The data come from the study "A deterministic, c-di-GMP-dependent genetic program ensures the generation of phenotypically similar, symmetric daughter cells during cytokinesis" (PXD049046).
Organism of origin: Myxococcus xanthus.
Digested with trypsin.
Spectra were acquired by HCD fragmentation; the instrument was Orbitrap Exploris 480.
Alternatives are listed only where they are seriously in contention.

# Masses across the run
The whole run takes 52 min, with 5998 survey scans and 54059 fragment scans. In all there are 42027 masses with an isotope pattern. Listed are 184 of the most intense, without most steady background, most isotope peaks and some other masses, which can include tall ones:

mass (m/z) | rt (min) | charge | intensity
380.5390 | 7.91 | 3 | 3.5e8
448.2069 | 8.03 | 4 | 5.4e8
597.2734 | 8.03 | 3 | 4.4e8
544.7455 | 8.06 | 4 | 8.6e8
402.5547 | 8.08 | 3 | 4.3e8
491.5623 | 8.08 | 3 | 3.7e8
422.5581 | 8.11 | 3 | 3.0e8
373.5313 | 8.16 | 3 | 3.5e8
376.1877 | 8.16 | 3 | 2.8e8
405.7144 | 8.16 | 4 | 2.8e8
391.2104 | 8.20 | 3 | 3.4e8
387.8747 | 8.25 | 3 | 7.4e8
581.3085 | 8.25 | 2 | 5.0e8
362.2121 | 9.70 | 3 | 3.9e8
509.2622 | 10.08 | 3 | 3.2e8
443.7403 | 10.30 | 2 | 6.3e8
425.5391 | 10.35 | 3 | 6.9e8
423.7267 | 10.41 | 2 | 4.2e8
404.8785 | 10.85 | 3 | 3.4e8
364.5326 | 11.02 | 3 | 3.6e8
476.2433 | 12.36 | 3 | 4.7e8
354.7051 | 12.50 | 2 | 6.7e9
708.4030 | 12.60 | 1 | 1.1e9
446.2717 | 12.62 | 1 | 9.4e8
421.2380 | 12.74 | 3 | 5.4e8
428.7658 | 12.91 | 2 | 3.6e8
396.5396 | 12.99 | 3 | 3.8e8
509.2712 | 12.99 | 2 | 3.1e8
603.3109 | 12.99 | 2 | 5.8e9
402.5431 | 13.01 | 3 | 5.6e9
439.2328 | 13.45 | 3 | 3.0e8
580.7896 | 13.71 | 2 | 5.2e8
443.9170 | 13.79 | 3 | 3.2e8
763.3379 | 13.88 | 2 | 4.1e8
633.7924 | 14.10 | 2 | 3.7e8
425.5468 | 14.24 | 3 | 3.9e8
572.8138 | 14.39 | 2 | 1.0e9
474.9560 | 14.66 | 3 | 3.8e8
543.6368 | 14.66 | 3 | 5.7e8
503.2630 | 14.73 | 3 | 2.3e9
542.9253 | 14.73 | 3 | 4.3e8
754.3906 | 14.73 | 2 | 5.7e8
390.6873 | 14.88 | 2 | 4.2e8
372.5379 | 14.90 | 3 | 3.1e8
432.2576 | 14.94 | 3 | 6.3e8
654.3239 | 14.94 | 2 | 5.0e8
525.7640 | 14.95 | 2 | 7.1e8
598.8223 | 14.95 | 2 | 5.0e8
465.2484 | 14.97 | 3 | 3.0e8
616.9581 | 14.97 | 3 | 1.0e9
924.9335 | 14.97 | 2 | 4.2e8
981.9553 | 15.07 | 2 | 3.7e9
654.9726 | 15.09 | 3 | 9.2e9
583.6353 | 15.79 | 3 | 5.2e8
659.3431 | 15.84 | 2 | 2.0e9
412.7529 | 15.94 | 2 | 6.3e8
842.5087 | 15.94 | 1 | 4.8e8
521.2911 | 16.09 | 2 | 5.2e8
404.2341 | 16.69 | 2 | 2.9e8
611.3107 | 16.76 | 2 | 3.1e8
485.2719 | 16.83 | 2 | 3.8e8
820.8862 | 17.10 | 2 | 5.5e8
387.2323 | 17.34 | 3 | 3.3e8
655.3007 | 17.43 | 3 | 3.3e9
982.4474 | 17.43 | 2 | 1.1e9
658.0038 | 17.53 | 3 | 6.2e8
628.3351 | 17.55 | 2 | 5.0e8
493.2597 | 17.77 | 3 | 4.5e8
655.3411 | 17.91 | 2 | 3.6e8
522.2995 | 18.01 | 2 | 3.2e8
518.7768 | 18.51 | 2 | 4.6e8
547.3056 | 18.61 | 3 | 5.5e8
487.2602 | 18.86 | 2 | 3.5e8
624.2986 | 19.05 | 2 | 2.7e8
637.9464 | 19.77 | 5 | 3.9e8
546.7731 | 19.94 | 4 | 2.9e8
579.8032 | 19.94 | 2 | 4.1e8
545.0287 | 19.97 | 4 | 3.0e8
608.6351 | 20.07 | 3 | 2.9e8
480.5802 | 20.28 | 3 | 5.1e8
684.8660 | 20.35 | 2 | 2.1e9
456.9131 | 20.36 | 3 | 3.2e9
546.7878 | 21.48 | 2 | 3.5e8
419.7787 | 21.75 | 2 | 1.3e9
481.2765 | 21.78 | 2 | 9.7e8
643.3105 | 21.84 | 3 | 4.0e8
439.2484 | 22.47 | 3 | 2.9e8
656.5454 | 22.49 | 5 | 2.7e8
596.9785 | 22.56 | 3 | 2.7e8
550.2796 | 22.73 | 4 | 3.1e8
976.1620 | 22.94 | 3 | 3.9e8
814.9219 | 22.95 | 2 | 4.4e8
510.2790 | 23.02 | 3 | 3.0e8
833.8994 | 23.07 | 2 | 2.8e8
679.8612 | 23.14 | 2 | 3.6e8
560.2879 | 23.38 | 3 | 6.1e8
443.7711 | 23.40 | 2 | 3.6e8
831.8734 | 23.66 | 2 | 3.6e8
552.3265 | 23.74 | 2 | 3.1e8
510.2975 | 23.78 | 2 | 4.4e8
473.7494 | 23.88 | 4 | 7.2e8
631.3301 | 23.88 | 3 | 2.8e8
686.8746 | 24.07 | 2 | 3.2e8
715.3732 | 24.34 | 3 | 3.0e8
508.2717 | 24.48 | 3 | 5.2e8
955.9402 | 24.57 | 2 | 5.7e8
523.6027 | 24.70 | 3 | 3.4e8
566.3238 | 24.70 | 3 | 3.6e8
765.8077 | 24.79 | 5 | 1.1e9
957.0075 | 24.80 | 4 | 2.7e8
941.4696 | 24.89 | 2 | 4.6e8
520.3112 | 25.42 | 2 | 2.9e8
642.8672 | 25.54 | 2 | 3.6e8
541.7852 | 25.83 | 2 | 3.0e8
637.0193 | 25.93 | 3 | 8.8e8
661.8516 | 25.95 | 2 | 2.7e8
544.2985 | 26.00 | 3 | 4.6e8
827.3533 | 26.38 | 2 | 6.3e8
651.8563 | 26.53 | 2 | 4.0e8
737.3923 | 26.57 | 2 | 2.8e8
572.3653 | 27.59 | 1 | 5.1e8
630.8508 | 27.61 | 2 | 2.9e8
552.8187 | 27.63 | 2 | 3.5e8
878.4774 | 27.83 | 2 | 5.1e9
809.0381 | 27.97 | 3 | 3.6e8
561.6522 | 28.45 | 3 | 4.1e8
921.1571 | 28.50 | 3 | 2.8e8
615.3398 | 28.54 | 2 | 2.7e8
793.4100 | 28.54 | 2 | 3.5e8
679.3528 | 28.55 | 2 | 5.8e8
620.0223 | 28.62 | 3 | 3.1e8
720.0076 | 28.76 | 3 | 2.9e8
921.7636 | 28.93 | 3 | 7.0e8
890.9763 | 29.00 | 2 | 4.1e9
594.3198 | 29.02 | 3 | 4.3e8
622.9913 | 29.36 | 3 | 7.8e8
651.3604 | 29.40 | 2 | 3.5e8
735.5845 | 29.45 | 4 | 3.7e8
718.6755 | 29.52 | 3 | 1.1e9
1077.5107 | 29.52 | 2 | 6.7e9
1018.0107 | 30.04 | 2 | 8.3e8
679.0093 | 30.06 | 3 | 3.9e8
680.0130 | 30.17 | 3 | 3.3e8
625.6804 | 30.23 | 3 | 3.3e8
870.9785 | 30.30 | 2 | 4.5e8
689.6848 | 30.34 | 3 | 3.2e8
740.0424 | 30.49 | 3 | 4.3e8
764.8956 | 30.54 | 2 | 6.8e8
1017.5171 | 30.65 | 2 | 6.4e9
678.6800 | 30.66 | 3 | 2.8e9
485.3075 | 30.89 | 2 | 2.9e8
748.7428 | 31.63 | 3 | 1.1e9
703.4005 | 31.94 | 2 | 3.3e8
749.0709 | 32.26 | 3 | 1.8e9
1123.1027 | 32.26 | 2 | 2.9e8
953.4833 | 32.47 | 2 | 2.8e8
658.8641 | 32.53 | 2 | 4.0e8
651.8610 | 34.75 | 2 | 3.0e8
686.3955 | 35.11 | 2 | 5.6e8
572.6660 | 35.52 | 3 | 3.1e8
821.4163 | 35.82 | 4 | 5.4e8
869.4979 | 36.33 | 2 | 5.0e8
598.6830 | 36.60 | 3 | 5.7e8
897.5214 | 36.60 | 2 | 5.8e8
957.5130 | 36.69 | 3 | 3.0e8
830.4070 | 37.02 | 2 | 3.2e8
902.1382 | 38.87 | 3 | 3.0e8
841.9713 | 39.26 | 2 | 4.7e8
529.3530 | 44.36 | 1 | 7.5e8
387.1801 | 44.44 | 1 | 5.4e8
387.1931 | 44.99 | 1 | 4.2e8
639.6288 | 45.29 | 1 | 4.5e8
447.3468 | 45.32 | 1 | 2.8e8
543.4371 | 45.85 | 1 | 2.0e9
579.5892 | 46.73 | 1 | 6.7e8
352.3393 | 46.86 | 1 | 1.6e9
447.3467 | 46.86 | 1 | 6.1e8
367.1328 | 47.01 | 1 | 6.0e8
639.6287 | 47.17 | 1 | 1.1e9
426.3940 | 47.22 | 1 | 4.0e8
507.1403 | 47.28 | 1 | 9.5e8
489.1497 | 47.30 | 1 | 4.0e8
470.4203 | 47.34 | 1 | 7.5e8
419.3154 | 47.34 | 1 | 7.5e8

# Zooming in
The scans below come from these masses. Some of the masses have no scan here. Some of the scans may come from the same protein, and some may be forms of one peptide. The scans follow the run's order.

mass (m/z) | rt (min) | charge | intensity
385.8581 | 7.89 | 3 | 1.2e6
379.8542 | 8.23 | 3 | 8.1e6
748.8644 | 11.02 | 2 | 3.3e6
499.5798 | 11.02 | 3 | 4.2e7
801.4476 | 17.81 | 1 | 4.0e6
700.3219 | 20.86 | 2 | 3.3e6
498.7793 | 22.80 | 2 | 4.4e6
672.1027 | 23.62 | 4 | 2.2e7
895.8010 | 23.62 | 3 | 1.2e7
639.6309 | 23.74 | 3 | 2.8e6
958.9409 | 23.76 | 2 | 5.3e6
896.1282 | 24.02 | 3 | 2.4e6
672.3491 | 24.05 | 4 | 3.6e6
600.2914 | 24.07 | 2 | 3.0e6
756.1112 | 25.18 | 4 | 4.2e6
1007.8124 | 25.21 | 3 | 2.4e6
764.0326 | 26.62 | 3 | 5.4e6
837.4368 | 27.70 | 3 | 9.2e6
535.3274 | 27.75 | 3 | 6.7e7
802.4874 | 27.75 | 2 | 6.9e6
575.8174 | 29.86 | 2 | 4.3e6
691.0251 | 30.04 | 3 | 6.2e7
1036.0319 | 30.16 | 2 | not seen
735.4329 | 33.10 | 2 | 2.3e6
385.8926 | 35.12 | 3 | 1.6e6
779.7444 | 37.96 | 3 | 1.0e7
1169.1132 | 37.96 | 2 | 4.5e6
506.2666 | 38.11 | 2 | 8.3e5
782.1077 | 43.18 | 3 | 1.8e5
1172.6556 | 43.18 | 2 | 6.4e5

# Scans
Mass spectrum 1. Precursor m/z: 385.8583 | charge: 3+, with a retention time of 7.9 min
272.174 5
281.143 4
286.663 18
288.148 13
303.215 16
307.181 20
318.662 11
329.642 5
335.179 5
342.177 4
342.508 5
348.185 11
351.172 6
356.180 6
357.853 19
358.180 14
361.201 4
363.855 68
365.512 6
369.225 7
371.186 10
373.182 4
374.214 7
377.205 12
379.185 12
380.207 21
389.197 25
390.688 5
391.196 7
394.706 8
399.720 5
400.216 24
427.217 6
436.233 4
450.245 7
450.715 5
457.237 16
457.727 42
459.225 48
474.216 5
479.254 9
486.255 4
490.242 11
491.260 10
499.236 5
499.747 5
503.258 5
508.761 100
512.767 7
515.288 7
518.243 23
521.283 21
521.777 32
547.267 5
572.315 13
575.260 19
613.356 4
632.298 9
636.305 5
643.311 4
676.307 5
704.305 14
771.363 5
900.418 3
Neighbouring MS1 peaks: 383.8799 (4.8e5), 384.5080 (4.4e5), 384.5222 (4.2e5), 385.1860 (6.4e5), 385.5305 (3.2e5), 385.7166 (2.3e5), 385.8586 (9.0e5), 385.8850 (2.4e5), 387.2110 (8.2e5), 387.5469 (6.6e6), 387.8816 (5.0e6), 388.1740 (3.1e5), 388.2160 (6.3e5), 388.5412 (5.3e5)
Suggested sequence: RMTEGEM[Oxidation]KR isolated at M+2
Est. probability: 0.90
From: DUF2088 domain-containing protein (HNV28_14815, A0A7Y4HDI6)
Interpreted peaks: y2 = 303.22; y3 = 450.25; y5 = 636.31; y5 2+ = 318.66; b2 = 288.15; b3 = 389.20; b4 = 518.24; b5 = 575.26; b6 = 704.31; y4-H2O 2+ = 281.14; y5-CH4SO = 572.32; y5-CH4SO 2+ = 286.66; b3-H2O = 371.19; a3 = 361.20; a4 = 490.24; a5 = 547.27; a6 = 676.31; prec-CH4SO 3+ = 363.86; prec-H2O 3+ = 379.19

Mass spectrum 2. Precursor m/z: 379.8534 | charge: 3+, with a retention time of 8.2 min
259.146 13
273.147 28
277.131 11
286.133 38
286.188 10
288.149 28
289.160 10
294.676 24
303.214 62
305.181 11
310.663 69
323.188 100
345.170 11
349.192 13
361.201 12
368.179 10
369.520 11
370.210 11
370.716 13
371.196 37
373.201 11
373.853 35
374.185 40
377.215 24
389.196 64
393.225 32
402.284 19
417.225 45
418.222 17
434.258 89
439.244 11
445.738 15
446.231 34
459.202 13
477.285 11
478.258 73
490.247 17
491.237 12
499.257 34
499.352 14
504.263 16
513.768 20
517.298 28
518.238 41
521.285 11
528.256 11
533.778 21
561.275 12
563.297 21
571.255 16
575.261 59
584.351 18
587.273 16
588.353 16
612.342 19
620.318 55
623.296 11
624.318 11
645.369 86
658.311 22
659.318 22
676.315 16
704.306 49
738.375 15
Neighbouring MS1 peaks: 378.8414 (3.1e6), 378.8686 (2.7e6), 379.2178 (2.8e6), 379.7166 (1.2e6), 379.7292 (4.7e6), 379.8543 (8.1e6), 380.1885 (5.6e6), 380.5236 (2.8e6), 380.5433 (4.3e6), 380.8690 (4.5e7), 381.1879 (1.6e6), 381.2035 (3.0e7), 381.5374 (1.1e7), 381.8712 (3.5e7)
Suggested sequence: RMTEGEMKR
Est. probability: 0.99
From: DUF2088 domain-containing protein (HNV28_14815, A0A7Y4HDI6)
Interpreted peaks: y2 = 303.21; y3 = 434.26; y4 = 563.30; y5 = 620.32; y5 2+ = 310.66; b2 = 288.15; b3 = 389.20; b4 = 518.24; b5 = 575.26; b6 = 704.31; y2-NH3 = 286.19; y3-NH3 = 417.23; y4-H2O 2+ = 273.15; a3 = 361.20; a4 = 490.25; prec-H2O 3+ = 373.85; prec-H2O 3+ iso1 = 374.19

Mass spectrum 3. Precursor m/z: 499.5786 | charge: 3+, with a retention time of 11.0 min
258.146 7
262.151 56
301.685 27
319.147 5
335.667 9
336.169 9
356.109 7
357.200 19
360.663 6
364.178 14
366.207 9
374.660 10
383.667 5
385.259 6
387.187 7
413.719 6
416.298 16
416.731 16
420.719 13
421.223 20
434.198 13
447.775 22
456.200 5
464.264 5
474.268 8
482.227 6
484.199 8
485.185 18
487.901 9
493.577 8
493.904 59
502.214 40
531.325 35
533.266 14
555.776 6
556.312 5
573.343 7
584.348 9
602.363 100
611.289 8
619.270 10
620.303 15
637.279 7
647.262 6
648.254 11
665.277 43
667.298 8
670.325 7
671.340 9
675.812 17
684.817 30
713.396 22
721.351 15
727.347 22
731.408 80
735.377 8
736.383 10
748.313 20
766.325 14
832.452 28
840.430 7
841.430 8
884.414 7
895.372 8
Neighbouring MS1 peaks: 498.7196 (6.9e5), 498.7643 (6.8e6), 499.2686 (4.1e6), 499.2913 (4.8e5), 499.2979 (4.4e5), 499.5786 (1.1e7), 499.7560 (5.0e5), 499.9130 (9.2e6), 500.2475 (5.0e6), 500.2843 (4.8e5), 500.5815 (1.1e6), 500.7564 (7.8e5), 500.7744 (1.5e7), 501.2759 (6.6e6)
Suggested sequence: KEEDYTEADRLK
Est. probability: 0.99
From: DUF2088 domain-containing protein (HNV28_14815, A0A7Y4HDI6)
Interpreted peaks: y3 = 416.30; y4 = 531.33; y5 = 602.36; y5 2+ = 301.69; y6 = 731.41; y6 2+ = 366.21; y7 = 832.45; y7 2+ = 416.73; y9 2+ = 555.78; y10 2+ = 620.30; y11 2+ = 684.82; b2 = 258.15; b3 = 387.19; b4 = 502.21; b5 = 665.28; b6 = 766.33; b6 2+ = 383.67; b7 = 895.37; b10 2+ = 619.27; b11 2+ = 675.81; y5-H2O = 584.35; y6-H2O = 713.40; y6-H2O 2+ = 357.20; y10-H2O 2+ = 611.29; b4-H2O = 484.20; b4-NH3 = 485.19; b5-H2O = 647.26; b5-NH3 = 648.25; b6-H2O = 748.31; b6-H2O 2+ = 374.66; b11-NH3 2+ = 667.30; a5 = 637.28; prec-H2O 3+ = 493.58; prec-NH3 3+ = 493.90
Likely also present: GVIGHVGDSR, 2+, precursor 498.76. Ions: y2 = 262.15; y4 = 434.20; b5 = 464.26; y5 = 533.27; y6 = 670.33; y7 = 727.35; b8 = 735.38; y8 = 840.43

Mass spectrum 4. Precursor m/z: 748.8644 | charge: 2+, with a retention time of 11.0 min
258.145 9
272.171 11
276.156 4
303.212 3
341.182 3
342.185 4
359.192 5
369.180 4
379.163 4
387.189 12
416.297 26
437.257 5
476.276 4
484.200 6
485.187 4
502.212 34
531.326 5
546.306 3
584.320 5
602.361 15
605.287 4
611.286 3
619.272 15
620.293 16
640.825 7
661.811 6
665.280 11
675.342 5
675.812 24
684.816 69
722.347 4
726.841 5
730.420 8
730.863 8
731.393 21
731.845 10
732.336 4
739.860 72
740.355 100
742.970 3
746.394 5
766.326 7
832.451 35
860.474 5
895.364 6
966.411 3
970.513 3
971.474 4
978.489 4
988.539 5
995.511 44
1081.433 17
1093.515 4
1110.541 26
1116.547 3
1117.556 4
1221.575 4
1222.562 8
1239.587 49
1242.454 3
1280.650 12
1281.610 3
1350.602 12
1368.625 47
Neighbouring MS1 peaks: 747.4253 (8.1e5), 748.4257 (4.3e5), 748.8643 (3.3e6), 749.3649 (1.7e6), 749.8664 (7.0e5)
The same neutral mass as scan 3, at another charge and at about the same time. The peaks in common include scan 3's b11 2+, y3, y4, y5, y6, y7, y10 2+ and y11 2+.
Suggested sequence: KEEDYTEADRLK
Est. probability: 0.99
From: DUF2088 domain-containing protein (HNV28_14815, A0A7Y4HDI6)
Interpreted peaks: y3 = 416.30; y4 = 531.33; y5 = 602.36; y6 = 731.39; y7 = 832.45; y8 = 995.51; y9 = 1110.54; y10 = 1239.59; y10 2+ = 620.29; y11 = 1368.63; y11 2+ = 684.82; b2 = 258.15; b3 = 387.19; b4 = 502.21; b5 = 665.28; b6 = 766.33; b7 = 895.36; b8 = 966.41; b9 = 1081.43; b10 2+ = 619.27; b11 = 1350.60; b11 2+ = 675.81; y8-NH3 = 978.49; y9-NH3 = 1093.52; y10-H2O = 1221.58; y10-NH3 = 1222.56; y10-H2O 2+ = 611.29; b3-H2O = 369.18; b4-H2O = 484.20; b4-NH3 = 485.19; a3 = 359.19; prec-H2O 2+ = 739.86; prec-NH3 2+ = 740.36

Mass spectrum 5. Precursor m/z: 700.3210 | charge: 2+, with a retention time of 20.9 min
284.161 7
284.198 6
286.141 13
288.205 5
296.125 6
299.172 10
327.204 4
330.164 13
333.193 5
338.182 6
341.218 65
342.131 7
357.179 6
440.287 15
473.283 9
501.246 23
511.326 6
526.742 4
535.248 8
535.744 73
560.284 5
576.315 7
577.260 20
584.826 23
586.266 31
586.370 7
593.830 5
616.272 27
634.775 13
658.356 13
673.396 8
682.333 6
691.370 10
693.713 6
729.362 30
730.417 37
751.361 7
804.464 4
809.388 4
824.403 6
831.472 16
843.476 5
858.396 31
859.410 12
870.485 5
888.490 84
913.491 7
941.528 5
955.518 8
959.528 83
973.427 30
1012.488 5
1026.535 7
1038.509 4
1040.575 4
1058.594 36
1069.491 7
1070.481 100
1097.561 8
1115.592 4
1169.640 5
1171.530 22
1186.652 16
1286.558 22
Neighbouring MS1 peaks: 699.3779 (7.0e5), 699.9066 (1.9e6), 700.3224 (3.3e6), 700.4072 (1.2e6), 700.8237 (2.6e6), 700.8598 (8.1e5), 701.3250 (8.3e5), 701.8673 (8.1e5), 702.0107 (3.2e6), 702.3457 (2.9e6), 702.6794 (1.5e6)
Suggested sequence: IDTPN[Deamidated]ELDYYR
Est. probability: 0.99
From: Aconitate hydratase (acnA, Q1DCK3)
Interpreted peaks: y2 = 338.18; y3 = 501.25; y4 = 616.27; y5 = 729.36; y6 = 858.40; y7 = 973.43; y8 = 1070.48; y8 2+ = 535.74; y9 = 1171.53; y9 2+ = 586.27; y10 = 1286.56; b3 = 330.16; y8-H2O 2+ = 526.74; y9-H2O 2+ = 577.26; y10-H2O 2+ = 634.78; int(PN[Deamidated]E) = 342.13

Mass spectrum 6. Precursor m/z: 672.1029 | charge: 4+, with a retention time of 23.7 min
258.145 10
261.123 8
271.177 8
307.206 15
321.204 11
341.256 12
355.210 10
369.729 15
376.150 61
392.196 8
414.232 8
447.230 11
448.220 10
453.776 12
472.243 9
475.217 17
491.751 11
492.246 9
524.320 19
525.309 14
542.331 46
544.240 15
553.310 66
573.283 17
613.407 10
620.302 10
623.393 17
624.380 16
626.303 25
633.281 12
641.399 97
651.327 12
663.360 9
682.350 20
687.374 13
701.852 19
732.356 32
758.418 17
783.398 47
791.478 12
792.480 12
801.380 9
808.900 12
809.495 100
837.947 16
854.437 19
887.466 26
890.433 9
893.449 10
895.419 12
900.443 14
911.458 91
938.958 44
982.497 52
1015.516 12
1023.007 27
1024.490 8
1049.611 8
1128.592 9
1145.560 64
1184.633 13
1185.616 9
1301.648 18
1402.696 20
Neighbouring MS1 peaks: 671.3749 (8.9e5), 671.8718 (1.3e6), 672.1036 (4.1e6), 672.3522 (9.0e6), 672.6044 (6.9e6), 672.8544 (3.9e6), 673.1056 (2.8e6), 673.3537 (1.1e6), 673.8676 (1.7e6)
Suggested sequence: KVLNSVPAPYDVTGVYAGATEPTHAK
Est. probability: 0.99
From: DUF2088 domain-containing protein (HNV28_14815, A0A7Y4HDI6)
Interpreted peaks: y3 = 355.21; y5 = 553.31; y6 = 682.35; y7 = 783.40; y8 = 854.44; y9 = 911.46; y10 = 982.50; y10 2+ = 491.75; y11 = 1145.56; y11 2+ = 573.28; y13 = 1301.65; y13 2+ = 651.33; y14 = 1402.70; y14 2+ = 701.85; y16 2+ = 808.90; y17 2+ = 890.43; y18 2+ = 938.96; y18 3+ = 626.30; y20 2+ = 1023.01; b3 = 341.26; b5 = 542.33; b6 = 641.40; b6 2+ = 321.20; b7 2+ = 369.73; b8 = 809.50; b9 2+ = 453.78; b11 = 1184.63; y9-H2O = 893.45; y9-H2O 2+ = 447.23; b5-H2O = 524.32; b5-NH3 = 525.31; b6-H2O = 623.39; b8-H2O = 791.48; a6 = 613.41; int(VTG) = 258.15; int(PY) = 261.12; int(PYD) = 376.15; int(VLNS) = 414.23; int(PYDV) = 475.22; int(PAPYD) = 544.24; b8-H2O iso1 = 792.48

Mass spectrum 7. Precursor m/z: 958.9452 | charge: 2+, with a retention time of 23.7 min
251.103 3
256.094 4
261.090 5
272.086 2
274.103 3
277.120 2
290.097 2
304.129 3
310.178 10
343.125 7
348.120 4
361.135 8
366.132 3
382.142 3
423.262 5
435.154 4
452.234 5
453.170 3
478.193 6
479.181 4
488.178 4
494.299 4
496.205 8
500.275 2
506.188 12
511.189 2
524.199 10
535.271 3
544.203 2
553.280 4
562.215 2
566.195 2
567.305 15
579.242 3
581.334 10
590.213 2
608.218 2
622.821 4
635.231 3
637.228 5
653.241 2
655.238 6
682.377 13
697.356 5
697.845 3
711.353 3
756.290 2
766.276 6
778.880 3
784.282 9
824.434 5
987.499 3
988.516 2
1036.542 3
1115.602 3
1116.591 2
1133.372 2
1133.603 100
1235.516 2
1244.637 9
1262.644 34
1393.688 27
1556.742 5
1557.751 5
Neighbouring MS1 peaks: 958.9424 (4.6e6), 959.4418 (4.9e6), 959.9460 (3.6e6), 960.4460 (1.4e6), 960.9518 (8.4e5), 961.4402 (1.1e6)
Suggested sequence: ASDSYMEPK[Biotin]TSALYK
Est. probability: 0.90
From: DUF2088 domain-containing protein (HNV28_14815, A0A7Y4HDI6)
Interpreted peaks: y2 = 310.18; y3 = 423.26; y4 = 494.30; y5 = 581.33; y6 = 682.38; y7 = 1036.54; y8 = 1133.60; y8 2+ = 567.31; y9 = 1262.64; y10 = 1393.69; y11 = 1556.74; y11 2+ = 778.88; b3 = 274.10; b4 = 361.14; b5 = 524.20; b6 = 655.24; b7 = 784.28; b9 = 1235.52; y8-H2O = 1115.60; y9-H2O = 1244.64; y9-H2O 2+ = 622.82; b3-H2O = 256.09; b4-H2O = 343.13; b5-H2O = 506.19; b6-H2O = 637.23; b7-H2O = 766.28; a5 = 496.21; a7 = 756.29; int(SY) = 251.10; int(ME) = 261.09; int(SDS-H2O) = 272.09; int(SDS) = 290.10; int(DSY-H2O) = 348.12; int(DSY) = 366.13; int(SYM) = 382.14; int(PK[Biotin]) = 452.23; int(SYME) = 511.19; int(PK[Biotin]T-H2O) = 535.27; int(PK[Biotin]T) = 553.28; int(PK[Biotin]TSA) = 711.35; int(PK[Biotin]TSAL) = 824.43; y11 iso1 = 1557.75

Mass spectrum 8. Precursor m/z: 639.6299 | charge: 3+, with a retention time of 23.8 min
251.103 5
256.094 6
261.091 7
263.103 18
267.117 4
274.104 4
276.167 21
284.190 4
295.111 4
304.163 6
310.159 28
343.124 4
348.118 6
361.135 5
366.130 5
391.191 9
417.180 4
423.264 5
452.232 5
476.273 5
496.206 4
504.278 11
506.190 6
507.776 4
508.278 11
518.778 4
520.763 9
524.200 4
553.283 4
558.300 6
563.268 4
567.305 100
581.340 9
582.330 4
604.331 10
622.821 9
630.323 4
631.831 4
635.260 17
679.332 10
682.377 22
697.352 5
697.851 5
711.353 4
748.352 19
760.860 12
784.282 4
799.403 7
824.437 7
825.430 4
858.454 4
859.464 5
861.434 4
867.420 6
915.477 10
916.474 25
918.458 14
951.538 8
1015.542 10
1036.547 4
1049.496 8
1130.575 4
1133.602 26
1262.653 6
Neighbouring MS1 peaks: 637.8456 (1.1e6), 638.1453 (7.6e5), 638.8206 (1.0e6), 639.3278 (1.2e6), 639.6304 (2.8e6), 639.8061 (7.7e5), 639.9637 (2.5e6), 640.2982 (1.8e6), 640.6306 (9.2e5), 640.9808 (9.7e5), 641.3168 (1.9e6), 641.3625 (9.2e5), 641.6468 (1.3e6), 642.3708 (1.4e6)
Same neutral mass as scan 7, in a different charge state and at about the same time. Shared peaks include that scan's b7, y3, y5, y6, y7, y8, y8 2+ and y9.
Suggested sequence: ASDSYMEPK[Biotin]TSALYK
Est. probability: 0.90
From: DUF2088 domain-containing protein (HNV28_14815, A0A7Y4HDI6)
Interpreted peaks: y3 = 423.26; y5 = 581.34; y6 = 682.38; y7 = 1036.55; y7 2+ = 518.78; y8 = 1133.60; y8 2+ = 567.31; y9 = 1262.65; y9 2+ = 631.83; y10 2+ = 697.35; b3 = 274.10; b4 = 361.14; b5 = 524.20; b7 = 784.28; y8-H2O 2+ = 558.30; y9-H2O 2+ = 622.82; b3-H2O = 256.09; b4-H2O = 343.12; b5-H2O = 506.19; a5 = 496.21; int(DSY-H2O) = 348.12; int(DSY) = 366.13; int(PK[Biotin]T) = 553.28; int(PK[Biotin]TSA) = 711.35; int(PK[Biotin]TSAL) = 824.44; y10 2+ iso1 = 697.85

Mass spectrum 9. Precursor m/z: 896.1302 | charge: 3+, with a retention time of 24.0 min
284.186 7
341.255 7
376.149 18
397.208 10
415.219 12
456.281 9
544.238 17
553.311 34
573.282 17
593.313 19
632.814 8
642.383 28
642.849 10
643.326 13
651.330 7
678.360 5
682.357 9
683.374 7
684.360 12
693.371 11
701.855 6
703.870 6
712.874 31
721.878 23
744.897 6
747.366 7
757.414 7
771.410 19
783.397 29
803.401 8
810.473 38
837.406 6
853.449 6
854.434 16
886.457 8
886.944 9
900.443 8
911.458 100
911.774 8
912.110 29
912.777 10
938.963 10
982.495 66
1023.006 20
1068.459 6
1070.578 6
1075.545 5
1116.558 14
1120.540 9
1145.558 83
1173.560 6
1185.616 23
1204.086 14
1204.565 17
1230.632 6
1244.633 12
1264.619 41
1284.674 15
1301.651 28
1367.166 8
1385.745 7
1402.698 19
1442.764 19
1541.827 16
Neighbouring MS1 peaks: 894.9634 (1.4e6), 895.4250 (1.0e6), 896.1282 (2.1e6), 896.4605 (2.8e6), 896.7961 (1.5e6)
Relative to scan 6, this peptide measures about 0.99 Da heavier. Shared peaks include that scan's y11, y11 2+, y13, y13 2+, y14, y14 2+, y18 2+ and y20 2+. Moved by the same mass: that scan's b6 to 642.38, b8 to 810.47, b11 to 1185.62.
Suggested sequence: KVLN[Deamidated]SVPAPYDVTGVYAGATEPTHAK
Est. probability: 0.98
From: DUF2088 domain-containing protein (HNV28_14815, A0A7Y4HDI6)
Interpreted peaks: y5 = 553.31; y6 = 682.36; y7 = 783.40; y8 = 854.43; y9 = 911.46; y10 = 982.50; y11 = 1145.56; y11 2+ = 573.28; y12 = 1244.63; y13 = 1301.65; y13 2+ = 651.33; y14 = 1402.70; y14 2+ = 701.86; y18 2+ = 938.96; y20 2+ = 1023.01; y23 2+ = 1173.56; b3 = 341.26; b4 = 456.28; b6 = 642.38; b8 = 810.47; b10 = 1070.58; b11 = 1185.62; b11 2+ = 593.31; b12 = 1284.67; b12 2+ = 642.85; b13 = 1385.75; b13 2+ = 693.37; b14 = 1442.76; b14 2+ = 721.88; b15 = 1541.83; b15 2+ = 771.41; y8-NH3 = 837.41; b13-H2O 2+ = 684.36; b14-H2O 2+ = 712.87; int(PYD) = 376.15; int(VLN[Deamidated]S) = 415.22; int(PAPYD) = 544.24

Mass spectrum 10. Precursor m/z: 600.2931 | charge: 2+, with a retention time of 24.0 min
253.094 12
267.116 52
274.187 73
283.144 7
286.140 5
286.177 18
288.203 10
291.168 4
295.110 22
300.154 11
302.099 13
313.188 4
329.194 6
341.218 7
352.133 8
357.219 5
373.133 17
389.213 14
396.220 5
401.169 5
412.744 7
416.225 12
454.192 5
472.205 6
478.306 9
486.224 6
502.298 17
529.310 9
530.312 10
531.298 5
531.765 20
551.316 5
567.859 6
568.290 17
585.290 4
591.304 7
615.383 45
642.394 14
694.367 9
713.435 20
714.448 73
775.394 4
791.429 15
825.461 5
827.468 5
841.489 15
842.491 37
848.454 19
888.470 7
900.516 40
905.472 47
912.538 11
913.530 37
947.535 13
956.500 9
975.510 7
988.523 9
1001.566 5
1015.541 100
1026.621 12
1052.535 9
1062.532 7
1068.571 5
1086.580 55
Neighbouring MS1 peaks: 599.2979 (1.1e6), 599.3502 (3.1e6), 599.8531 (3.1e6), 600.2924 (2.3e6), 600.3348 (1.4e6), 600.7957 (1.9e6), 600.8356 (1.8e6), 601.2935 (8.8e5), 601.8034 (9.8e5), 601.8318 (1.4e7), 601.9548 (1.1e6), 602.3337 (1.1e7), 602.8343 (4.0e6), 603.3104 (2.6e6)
Suggested sequence: M[Oxidation]FGGPTDFLAK
Est. probability: 0.99
From: DUF2088 domain-containing protein (HNV28_14815, A0A7Y4HDI6)
Interpreted peaks: y4 = 478.31; y6 = 694.37; y7 = 791.43; y7 2+ = 396.22; y8 = 848.45; y9 = 905.47; y10 = 1052.54; b2 = 295.11; b3 = 352.13; a2 = 267.12; prec-CH4SO 2+ = 568.29
Likely also present: IADGEVLLDVR, 2+, precursor 600.33. Ions: y2 = 274.19; b3 = 300.15; y3 = 389.21; y4 = 502.30; b6 = 585.29; y5 = 615.38; y6 = 714.45; y8 = 900.52; y9 = 1015.54; y10 = 1086.58

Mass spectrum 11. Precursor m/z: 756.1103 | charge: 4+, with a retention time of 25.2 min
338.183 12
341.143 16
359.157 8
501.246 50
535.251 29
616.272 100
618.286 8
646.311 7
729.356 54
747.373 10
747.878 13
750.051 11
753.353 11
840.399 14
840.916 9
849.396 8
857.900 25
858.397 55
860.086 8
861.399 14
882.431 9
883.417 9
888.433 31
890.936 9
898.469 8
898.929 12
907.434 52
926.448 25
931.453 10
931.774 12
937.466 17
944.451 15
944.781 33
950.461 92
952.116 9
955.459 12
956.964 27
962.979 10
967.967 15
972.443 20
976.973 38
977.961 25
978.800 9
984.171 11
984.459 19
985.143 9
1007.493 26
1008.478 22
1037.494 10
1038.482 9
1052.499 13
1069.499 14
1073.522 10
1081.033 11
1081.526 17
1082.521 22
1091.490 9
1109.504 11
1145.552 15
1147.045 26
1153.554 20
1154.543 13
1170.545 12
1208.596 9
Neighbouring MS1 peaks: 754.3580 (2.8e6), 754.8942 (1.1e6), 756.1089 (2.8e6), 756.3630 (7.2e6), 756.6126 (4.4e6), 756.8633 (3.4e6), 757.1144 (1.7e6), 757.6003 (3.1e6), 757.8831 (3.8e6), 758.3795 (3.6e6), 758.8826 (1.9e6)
Relative to scan 5, this peptide measures about 1621.78 Da heavier. Recurring here: that scan's y2, y3, y4, y5 and y6.
Suggested sequence: ATGESGTKEFTVVC[Carbamidomethyl]RIDTPNELDYYR
Est. probability: 0.99
From: Aconitate hydratase (acnA, Q1DCK3)
Interpreted peaks: y2 = 338.18; y3 = 501.25; y4 = 616.27; y5 = 729.36; y6 = 858.40; y7 = 972.44; y8 = 1069.50; y8 2+ = 535.25; y9 = 1170.55; y13 2+ = 857.90; y14 2+ = 907.43; y15 2+ = 956.96; y16 2+ = 1007.49; y17 2+ = 1081.03; y18 2+ = 1145.55; y22 3+ = 888.43; y23 3+ = 931.45; y24 3+ = 950.46; b4 = 359.16; b9 = 861.40; b10 = 1008.48; b11 = 1109.50; b12 = 1208.60; b17 2+ = 926.45; b18 2+ = 976.97; b20 2+ = 1082.52; b21 2+ = 1147.05; y13-NH3 2+ = 849.40; y14-NH3 2+ = 898.93; b4-H2O = 341.14; b11-H2O = 1091.49; b18-H2O 2+ = 967.97; b20-H2O 2+ = 1073.52; a11 = 1081.53

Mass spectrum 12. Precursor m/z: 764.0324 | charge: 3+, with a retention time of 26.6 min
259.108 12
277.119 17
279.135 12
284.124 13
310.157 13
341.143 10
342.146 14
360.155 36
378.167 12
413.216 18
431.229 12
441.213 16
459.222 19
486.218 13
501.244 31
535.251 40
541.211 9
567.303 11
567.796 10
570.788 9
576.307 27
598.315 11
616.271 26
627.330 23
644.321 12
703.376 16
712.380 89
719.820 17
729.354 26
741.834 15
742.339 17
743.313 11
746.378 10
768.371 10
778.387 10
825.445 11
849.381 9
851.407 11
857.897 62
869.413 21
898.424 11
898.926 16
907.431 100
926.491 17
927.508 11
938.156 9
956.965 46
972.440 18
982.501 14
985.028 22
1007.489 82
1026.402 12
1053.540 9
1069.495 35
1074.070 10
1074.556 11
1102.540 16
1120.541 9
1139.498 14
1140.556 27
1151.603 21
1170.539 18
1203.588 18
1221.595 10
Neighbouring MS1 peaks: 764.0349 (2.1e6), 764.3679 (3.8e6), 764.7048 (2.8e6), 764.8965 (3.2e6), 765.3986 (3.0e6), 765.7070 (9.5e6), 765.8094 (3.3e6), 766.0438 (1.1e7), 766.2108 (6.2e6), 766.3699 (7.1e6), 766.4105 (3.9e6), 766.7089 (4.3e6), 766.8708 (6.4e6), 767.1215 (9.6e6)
Compared with scan 11, the neutral mass is about 731.34 Da lighter. Recurring here: that scan's y7, y8, y8 2+, y9, y13 2+, y14 2+, y15 2+ and y16 2+. Moved by the same mass: scan 11's b11 to 378.17 (b3 here).
Suggested sequence: EFTVVC[Carbamidomethyl]RIDTPNELDYYR
Est. probability: 0.99
From: Aconitate hydratase (acnA, Q1DCK3)
Interpreted peaks: y3 = 501.24; y4 = 616.27; y5 = 729.35; y7 = 972.44; y8 = 1069.50; y8 2+ = 535.25; y9 = 1170.54; y13 2+ = 857.90; y14 2+ = 907.43; y15 2+ = 956.97; y16 2+ = 1007.49; b2 = 277.12; b3 = 378.17; b5 = 576.31; b9 = 1120.54; b10 = 1221.60; y13-NH3 2+ = 849.38; y14-H2O 2+ = 898.42; y14-NH3 2+ = 898.93; b2-H2O = 259.11; b3-H2O = 360.16; b4-H2O = 459.22; b9-H2O = 1102.54; b10-H2O = 1203.59; int(PNE) = 341.14

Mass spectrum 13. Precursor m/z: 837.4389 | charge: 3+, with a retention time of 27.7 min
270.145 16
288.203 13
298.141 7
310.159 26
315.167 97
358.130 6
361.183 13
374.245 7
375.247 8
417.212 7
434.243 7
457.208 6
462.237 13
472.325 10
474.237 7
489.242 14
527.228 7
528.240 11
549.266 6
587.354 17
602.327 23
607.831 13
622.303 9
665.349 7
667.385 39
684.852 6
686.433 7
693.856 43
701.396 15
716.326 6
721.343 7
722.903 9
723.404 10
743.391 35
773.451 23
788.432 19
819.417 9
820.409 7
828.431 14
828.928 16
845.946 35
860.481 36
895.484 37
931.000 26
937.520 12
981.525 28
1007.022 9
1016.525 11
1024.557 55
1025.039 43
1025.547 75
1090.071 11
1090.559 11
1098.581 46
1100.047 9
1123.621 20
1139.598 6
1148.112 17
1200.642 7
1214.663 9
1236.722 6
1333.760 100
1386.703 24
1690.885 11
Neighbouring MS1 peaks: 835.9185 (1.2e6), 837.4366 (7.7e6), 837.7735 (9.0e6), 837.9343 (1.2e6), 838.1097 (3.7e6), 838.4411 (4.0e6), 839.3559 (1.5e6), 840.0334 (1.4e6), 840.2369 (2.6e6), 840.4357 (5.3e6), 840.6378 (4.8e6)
Suggested sequence: SQVFSTAVDNQPLVSVHVLQGER
Est. probability: 0.99
From: Chaperone protein DnaK (dnaK, P95334)
Interpreted peaks: y3 = 361.18; y4 = 489.24; y5 = 602.33; y6 = 701.40; y8 = 937.52; y9 = 1024.56; y10 = 1123.62; y11 = 1236.72; y12 = 1333.76; y12 2+ = 667.39; y14 2+ = 788.43; y15 = 1690.89; y15 2+ = 845.95; y16 2+ = 895.48; y17 2+ = 931.00; y18 2+ = 981.53; y19 2+ = 1025.04; y20 2+ = 1098.58; y21 2+ = 1148.11; b3 = 315.17; b4 = 462.24; b5 = 549.27; b7 = 721.34; b8 = 820.41; y13-NH3 2+ = 722.90; y19-NH3 2+ = 1016.53; y20-NH3 2+ = 1090.07; y21-NH3 2+ = 1139.60; b3-NH3 = 298.14; a4 = 434.24; int(VDNQ) = 457.21; y13-NH3 2+ iso1 = 723.40; y19 2+ iso1 = 1025.55

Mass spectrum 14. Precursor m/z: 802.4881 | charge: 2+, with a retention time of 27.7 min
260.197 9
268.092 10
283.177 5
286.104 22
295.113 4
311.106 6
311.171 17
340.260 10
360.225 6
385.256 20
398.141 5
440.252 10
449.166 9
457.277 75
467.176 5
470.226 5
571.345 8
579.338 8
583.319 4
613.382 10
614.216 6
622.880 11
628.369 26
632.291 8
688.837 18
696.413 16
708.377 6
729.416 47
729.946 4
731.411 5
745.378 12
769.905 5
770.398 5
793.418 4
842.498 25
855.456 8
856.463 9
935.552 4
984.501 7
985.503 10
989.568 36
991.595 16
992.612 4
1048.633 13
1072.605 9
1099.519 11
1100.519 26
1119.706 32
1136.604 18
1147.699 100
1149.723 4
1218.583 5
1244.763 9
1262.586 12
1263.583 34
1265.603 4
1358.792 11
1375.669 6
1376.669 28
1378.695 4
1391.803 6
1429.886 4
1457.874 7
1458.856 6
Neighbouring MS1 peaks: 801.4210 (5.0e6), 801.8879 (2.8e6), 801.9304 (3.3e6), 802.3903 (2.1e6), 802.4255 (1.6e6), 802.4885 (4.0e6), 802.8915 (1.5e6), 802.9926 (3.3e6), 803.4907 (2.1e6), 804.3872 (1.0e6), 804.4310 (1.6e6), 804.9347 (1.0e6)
Suggested sequence: VIFPRPPLAGVPNVK
Est. probability: 0.99
From: DUF2088 domain-containing protein (HNV28_14815, A0A7Y4HDI6)
Interpreted peaks: y13 = 1391.80; y13 2+ = 696.41; b3 = 360.23; b4 = 457.28; b5 = 613.38; b9 = 991.60; b10 = 1048.63; b11 = 1147.70; b12 = 1244.76; b12 2+ = 622.88; b13 = 1358.79; b14 = 1457.87; y4-NH3 = 440.25; a11 = 1119.71; int(VPN) = 311.17
Likely also present: ILLYDEFEGHPLR, 2+, precursor 801.42. Ions: b3 = 340.26; y3 = 385.26; y5 = 579.34; y6 = 708.38; y9 = 1099.52; y10 = 1262.59; y11 = 1375.67

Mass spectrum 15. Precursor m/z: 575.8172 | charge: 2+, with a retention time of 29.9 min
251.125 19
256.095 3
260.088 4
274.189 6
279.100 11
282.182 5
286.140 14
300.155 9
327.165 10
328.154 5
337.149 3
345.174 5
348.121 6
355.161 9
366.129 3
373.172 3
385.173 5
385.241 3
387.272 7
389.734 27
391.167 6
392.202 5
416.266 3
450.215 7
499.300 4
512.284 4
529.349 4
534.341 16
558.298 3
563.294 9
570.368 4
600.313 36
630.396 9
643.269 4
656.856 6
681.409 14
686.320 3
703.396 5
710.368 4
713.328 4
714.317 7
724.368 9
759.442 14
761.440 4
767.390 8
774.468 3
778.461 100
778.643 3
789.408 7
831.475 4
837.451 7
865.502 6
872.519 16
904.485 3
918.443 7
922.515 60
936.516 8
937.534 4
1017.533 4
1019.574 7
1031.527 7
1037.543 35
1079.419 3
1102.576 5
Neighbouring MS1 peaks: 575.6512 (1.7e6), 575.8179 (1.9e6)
Suggested sequence: LDGSPFFIVR
Est. probability: 0.99
From: Mixed type I polyketide synthase-peptide synthetase (MXAN_3933, Q1D5G0)
Interpreted peaks: y2 = 274.19; y3 = 387.27; y4 = 534.34; y5 = 681.41; y6 = 778.46; y6 2+ = 389.73; y7 = 865.50; y8 = 922.52; y9 = 1037.54; b3 = 286.14; b4 = 373.17; y6-NH3 = 761.44; b4-H2O = 355.16; int(DGS) = 260.09

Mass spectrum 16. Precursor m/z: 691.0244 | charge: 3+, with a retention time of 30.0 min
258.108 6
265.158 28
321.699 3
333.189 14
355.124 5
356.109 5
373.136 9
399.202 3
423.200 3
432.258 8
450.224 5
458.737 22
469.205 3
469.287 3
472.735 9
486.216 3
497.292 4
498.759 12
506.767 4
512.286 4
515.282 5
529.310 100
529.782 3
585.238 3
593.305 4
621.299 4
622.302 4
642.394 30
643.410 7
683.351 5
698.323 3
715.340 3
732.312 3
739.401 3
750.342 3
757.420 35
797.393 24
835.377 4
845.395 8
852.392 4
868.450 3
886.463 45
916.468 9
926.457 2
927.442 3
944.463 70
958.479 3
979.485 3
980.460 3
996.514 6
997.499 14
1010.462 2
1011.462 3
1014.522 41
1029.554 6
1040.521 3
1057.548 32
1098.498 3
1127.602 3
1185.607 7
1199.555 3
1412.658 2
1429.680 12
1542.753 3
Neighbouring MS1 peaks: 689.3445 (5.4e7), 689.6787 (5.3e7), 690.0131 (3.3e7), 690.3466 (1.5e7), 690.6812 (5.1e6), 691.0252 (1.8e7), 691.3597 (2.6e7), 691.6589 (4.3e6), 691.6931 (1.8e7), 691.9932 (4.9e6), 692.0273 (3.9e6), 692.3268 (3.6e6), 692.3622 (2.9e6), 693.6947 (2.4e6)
Suggested sequence: VLFHGENFLQEDLPVGTR
Est. probability: 0.99
From: DUF2088 domain-containing protein (HNV28_14815, A0A7Y4HDI6)
Interpreted peaks: y3 = 333.19; y4 = 432.26; y5 = 529.31; y5 2+ = 265.16; y6 = 642.39; y6 2+ = 321.70; y7 = 757.42; y8 = 886.46; y9 = 1014.52; y10 = 1127.60; b4 = 497.29; b6 = 683.35; b7 = 797.39; b7 2+ = 399.20; b8 = 944.46; b8 2+ = 472.74; b9 = 1057.55; b10 = 1185.61; b10 2+ = 593.31; b12 = 1429.68; b12 2+ = 715.34; b13 = 1542.75; y5-NH3 = 512.29; y8-H2O = 868.45; y9-H2O = 996.51; y9-NH3 = 997.50; y9-H2O 2+ = 498.76; b8-H2O = 926.46; b8-NH3 = 927.44; b9-NH3 = 1040.52; b12-NH3 = 1412.66; a8 = 916.47; a9 = 1029.55; int(QE) = 258.11; int(QED-H2O) = 355.12; int(QED) = 373.14; int(LQED) = 486.22

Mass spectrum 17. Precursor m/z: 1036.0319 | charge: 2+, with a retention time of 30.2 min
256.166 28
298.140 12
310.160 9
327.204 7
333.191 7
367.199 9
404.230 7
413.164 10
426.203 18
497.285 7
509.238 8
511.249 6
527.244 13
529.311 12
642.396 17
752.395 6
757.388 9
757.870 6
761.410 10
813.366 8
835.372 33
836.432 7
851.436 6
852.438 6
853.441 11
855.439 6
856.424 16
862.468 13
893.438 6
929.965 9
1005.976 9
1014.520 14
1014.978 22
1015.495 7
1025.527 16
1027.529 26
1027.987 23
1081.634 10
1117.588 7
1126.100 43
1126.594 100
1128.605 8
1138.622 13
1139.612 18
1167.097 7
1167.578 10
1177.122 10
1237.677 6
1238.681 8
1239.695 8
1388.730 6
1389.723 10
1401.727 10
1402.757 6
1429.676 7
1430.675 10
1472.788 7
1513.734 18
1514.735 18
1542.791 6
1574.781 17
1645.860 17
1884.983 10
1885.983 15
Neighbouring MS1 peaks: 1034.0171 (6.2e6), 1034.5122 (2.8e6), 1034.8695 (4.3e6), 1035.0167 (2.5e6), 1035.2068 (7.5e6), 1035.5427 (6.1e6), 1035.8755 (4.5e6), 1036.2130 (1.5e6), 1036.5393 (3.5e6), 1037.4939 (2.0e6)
The same neutral mass as scan 16, in a different charge state and at about the same time. Recurring here: scan 16's b4, b12, y3, y5, y6 and y9.
Suggested sequence: VLFHGENFLQEDLPVGTR
Est. probability: 0.90
From: DUF2088 domain-containing protein (HNV28_14815, A0A7Y4HDI6)
Interpreted peaks: y3 = 333.19; y5 = 529.31; y6 = 642.40; y9 = 1014.52; y12 = 1388.73; y14 = 1574.78; y15 2+ = 856.42; y16 2+ = 929.97; b4 = 497.29; b12 = 1429.68; b10-H2O = 1167.58; prec-NH3 2+ = 1027.53; y12 iso1 = 1389.72; b12 iso1 = 1430.68
Likely also present: IAAAPEAQTPPATPDSLAYVIYTSGSTGKPK, 3+, precursor 1034.87. Ions: b3 = 256.17; b4 = 327.20; b8 = 752.40; b9 = 853.44; y9 = 862.47; y10 = 1025.53; y12 = 1237.68

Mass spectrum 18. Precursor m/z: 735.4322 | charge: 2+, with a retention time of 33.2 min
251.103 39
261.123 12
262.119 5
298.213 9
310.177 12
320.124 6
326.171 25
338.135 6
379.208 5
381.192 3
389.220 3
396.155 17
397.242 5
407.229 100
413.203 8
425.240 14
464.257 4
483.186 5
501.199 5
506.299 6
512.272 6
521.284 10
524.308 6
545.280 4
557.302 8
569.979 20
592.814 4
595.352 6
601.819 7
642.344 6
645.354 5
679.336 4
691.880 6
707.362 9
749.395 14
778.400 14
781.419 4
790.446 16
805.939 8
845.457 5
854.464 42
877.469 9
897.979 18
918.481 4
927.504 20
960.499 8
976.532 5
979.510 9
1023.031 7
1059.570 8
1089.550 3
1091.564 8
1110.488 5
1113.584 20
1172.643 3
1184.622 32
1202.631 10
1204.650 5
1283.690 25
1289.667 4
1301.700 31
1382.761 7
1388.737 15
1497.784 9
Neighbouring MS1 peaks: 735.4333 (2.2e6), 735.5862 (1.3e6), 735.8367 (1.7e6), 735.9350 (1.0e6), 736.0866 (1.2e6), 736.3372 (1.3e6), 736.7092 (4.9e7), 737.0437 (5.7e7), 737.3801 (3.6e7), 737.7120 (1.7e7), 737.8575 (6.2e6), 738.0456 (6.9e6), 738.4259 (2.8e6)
Suggested sequence: LALLVDSIAGLQEK
Est. probability: 0.90
From: Mixed type I polyketide synthase-peptide synthetase (MXAN_3933, Q1D5G0)
Interpreted peaks: y6 = 645.35; y8 = 845.46; y9 = 960.50; y10 = 1059.57; y11 = 1172.64; b3 = 298.21; y5-NH3 = 557.30; y10-H2O 2+ = 521.28

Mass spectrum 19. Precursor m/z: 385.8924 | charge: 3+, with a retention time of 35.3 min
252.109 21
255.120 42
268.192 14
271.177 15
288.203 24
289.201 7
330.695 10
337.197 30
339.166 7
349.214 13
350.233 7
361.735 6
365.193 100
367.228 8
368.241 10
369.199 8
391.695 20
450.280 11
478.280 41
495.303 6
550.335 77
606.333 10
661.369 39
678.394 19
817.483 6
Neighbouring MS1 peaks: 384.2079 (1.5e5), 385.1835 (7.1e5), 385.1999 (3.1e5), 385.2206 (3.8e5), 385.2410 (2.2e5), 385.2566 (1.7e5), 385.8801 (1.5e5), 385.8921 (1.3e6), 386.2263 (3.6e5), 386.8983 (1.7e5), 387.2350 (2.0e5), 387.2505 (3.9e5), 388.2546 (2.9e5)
Suggested sequence: HGGILQYVLR
Est. probability: 0.99
From: Aconitate hydratase (acnA, Q1DCK3)
Interpreted peaks: y2 = 288.20; y4 = 550.34; y5 = 678.39; b3 = 252.11; b4 = 365.19; b5 = 478.28; b6 = 606.33; y2-NH3 = 271.18; y5-NH3 = 661.37; a4 = 337.20; a5 = 450.28

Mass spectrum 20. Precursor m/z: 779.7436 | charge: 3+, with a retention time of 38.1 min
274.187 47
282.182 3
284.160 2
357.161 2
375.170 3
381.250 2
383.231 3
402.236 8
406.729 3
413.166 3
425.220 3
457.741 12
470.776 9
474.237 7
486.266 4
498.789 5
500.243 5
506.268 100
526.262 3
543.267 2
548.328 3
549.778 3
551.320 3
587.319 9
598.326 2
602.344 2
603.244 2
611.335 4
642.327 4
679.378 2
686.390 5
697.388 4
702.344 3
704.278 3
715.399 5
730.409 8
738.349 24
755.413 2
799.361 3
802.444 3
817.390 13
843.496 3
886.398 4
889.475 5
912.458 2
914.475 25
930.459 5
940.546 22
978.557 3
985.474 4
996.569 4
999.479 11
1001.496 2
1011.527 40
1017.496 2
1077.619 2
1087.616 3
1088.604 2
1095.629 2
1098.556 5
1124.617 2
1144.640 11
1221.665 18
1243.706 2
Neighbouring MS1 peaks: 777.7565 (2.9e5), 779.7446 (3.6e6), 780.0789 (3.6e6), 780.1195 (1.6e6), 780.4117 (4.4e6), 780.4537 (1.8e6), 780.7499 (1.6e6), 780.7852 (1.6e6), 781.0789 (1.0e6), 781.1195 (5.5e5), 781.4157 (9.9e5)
Suggested sequence: LTC[Carbamidomethyl]VIDDISVPLPPMVTPDVR
Est. probability: 0.99
From: DUF2088 domain-containing protein (HNV28_14815, A0A7Y4HDI6)
Interpreted peaks: y2 = 274.19; y4 = 486.27; y8 = 914.48; y8 2+ = 457.74; y9 = 1011.53; y9 2+ = 506.27; y10 = 1124.62; y11 = 1221.67; y11 2+ = 611.34; b3 = 375.17; b4 = 474.24; b5 = 587.32; b6 = 702.34; b8 = 930.46; b9 = 1017.50; b3-H2O = 357.16; b7-H2O = 799.36; b9-H2O = 999.48; b10-H2O = 1098.56; int(SVP) = 284.16; int(PPMV) = 425.22
Likely also present: VLAGSSTVPIAVVGFPLGASLPSAK, 3+, precursor 780.12. Ions: y4 = 402.24; b8 = 715.40; y8 = 730.41; y9 = 843.50; y10 = 940.55; b11 = 996.57; y11 = 1087.62; y12 = 1144.64; y13 = 1243.71

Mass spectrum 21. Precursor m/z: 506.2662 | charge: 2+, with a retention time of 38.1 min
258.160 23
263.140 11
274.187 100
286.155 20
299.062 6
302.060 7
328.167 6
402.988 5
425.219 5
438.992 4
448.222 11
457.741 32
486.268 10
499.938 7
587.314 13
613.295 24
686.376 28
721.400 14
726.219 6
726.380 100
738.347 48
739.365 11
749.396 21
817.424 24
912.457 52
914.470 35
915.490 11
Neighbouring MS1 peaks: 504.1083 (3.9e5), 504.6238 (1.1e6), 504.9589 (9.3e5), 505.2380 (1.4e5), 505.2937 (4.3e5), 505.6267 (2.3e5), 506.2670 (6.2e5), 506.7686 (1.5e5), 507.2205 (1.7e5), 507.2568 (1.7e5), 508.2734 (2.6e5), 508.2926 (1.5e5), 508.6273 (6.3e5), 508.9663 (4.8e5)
Compared with scan 20, the neutral mass is about 1325.69 Da lighter. Recurring here: that scan's y2, y4, y8 and y8 2+.
Suggested sequence: PPMVTPDVR
Est. probability: 0.99
From: DUF2088 domain-containing protein (HNV28_14815, A0A7Y4HDI6)
Interpreted peaks: y2 = 274.19; y4 = 486.27; y5 = 587.31; y6 = 686.38; y7 = 817.42; y8 = 914.47; y8 2+ = 457.74; b4 = 425.22; b7 = 738.35; int(PMV) = 328.17

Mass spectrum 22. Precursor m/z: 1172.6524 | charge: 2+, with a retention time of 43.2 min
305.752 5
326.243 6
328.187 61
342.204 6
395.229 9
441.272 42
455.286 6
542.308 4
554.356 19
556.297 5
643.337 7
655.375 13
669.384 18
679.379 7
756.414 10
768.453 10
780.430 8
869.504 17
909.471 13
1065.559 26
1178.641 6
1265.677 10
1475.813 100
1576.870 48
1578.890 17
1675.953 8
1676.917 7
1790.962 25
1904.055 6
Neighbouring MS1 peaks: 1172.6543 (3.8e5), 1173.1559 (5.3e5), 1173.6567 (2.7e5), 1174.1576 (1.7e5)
Suggested sequence: DVLLLDVTPLSLGVETAGGVFTK
Est. probability: 0.99
From: Chaperone protein DnaK (dnaK, P95334)
Interpreted peaks: y3 = 395.23; y7 = 679.38; y8 = 780.43; y9 = 909.47; y11 = 1065.56; y12 = 1178.64; y13 = 1265.68; y15 = 1475.81; y16 = 1576.87; y18 = 1790.96; y19 = 1904.06; b3 = 328.19; b4 = 441.27; b5 = 554.36; b6 = 669.38; b7 = 768.45; b8 = 869.50; int(VLL) = 326.24; int(LLD) = 342.20; int(LLLD) = 455.29

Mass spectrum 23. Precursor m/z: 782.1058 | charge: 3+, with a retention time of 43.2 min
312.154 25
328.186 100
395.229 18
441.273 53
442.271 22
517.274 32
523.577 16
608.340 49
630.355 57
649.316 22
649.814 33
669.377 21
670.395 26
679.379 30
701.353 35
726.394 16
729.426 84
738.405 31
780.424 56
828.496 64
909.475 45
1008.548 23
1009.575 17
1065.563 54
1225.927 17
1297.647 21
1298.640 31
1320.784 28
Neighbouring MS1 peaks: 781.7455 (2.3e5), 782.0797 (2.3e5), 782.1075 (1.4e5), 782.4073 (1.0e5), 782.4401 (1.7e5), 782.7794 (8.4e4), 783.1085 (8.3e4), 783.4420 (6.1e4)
The same neutral mass as scan 22, in a different charge state and at about the same time. Recurring here: that scan's b3, b4, b6, y3, y7, y8, y9 and y11.
Suggested sequence: DVLLLDVTPLSLGVETAGGVFTK
Est. probability: 0.99
From: Chaperone protein DnaK (dnaK, P95334)
Interpreted peaks: y3 = 395.23; y6 = 608.34; y7 = 679.38; y8 = 780.42; y9 = 909.48; y10 = 1008.55; y11 = 1065.56; y15 2+ = 738.41; b3 = 328.19; b4 = 441.27; b6 = 669.38

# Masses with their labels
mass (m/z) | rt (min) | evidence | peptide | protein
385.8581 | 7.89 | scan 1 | RMTEGEM[Oxidation]KR isolated at M+2 | DUF2088 domain-containing protein (A0A7Y4HDI6)
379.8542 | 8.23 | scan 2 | RMTEGEMKR | DUF2088 domain-containing protein (A0A7Y4HDI6)
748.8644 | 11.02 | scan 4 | KEEDYTEADRLK | DUF2088 domain-containing protein (A0A7Y4HDI6)
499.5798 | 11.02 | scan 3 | KEEDYTEADRLK | DUF2088 domain-containing protein (A0A7Y4HDI6)
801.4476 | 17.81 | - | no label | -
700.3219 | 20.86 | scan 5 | IDTPN[Deamidated]ELDYYR | acnA
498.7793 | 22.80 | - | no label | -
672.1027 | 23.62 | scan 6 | KVLNSVPAPYDVTGVYAGATEPTHAK | DUF2088 domain-containing protein (A0A7Y4HDI6)
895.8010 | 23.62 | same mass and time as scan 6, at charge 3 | KVLNSVPAPYDVTGVYAGATEPTHAK | DUF2088 domain-containing protein (A0A7Y4HDI6)
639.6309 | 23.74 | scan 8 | ASDSYMEPK[Biotin]TSALYK | DUF2088 domain-containing protein (A0A7Y4HDI6)
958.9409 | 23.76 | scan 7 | ASDSYMEPK[Biotin]TSALYK | DUF2088 domain-containing protein (A0A7Y4HDI6)
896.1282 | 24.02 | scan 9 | KVLN[Deamidated]SVPAPYDVTGVYAGATEPTHAK | DUF2088 domain-containing protein (A0A7Y4HDI6)
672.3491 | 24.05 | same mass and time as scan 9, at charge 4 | KVLN[Deamidated]SVPAPYDVTGVYAGATEPTHAK | DUF2088 domain-containing protein (A0A7Y4HDI6)
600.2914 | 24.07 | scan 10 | M[Oxidation]FGGPTDFLAK | DUF2088 domain-containing protein (A0A7Y4HDI6)
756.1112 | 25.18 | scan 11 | ATGESGTKEFTVVC[Carbamidomethyl]RIDTPNELDYYR | acnA
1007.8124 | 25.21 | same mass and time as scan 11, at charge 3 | ATGESGTKEFTVVC[Carbamidomethyl]RIDTPNELDYYR | acnA
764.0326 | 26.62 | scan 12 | EFTVVC[Carbamidomethyl]RIDTPNELDYYR | acnA
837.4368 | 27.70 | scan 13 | SQVFSTAVDNQPLVSVHVLQGER | dnaK
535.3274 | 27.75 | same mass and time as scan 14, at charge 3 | VIFPRPPLAGVPNVK | DUF2088 domain-containing protein (A0A7Y4HDI6)
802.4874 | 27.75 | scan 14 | VIFPRPPLAGVPNVK | DUF2088 domain-containing protein (A0A7Y4HDI6)
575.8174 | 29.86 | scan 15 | LDGSPFFIVR | Mixed type I polyketide synthase-peptide synthetase (Q1D5G0)
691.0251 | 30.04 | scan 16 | VLFHGENFLQEDLPVGTR | DUF2088 domain-containing protein (A0A7Y4HDI6)
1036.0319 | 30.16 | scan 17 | VLFHGENFLQEDLPVGTR | DUF2088 domain-containing protein (A0A7Y4HDI6)
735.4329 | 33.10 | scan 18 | LALLVDSIAGLQEK | Mixed type I polyketide synthase-peptide synthetase (Q1D5G0)
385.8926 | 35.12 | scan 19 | HGGILQYVLR | acnA
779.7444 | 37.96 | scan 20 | LTC[Carbamidomethyl]VIDDISVPLPPMVTPDVR | DUF2088 domain-containing protein (A0A7Y4HDI6)
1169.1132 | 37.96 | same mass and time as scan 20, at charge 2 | LTC[Carbamidomethyl]VIDDISVPLPPMVTPDVR | DUF2088 domain-containing protein (A0A7Y4HDI6)
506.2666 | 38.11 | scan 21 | PPMVTPDVR | DUF2088 domain-containing protein (A0A7Y4HDI6)
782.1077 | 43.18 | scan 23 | DVLLLDVTPLSLGVETAGGVFTK | dnaK
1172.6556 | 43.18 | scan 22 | DVLLLDVTPLSLGVETAGGVFTK | dnaK

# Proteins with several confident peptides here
- Scans 1, 2, 3, 4, 6, 7, 8, 9, 10, 14, 16, 17, 20 and 21: 9 peptides of DUF2088 domain-containing protein (HNV28_14815, A0A7Y4HDI6). These scans cover residues 28-60, 86-106, 136-144, 232-246, 272-294 and 312-337 of its 536 residues.
- Scans 5, 11, 12 and 19: 4 peptides of Aconitate hydratase (acnA, Q1DCK3). These scans cover residues 869-904 of its 909 residues.
- Scans 13, 22 and 23: 2 peptides of Chaperone protein DnaK (dnaK, P95334). These scans cover residues 387-409 and 422-444 of its 607 residues.
- Scans 15 and 18: 2 peptides of Mixed type I polyketide synthase-peptide synthetase (MXAN_3933, Q1D5G0). These scans cover residues 2421-2434 and 3379-3388 of its 5150 residues.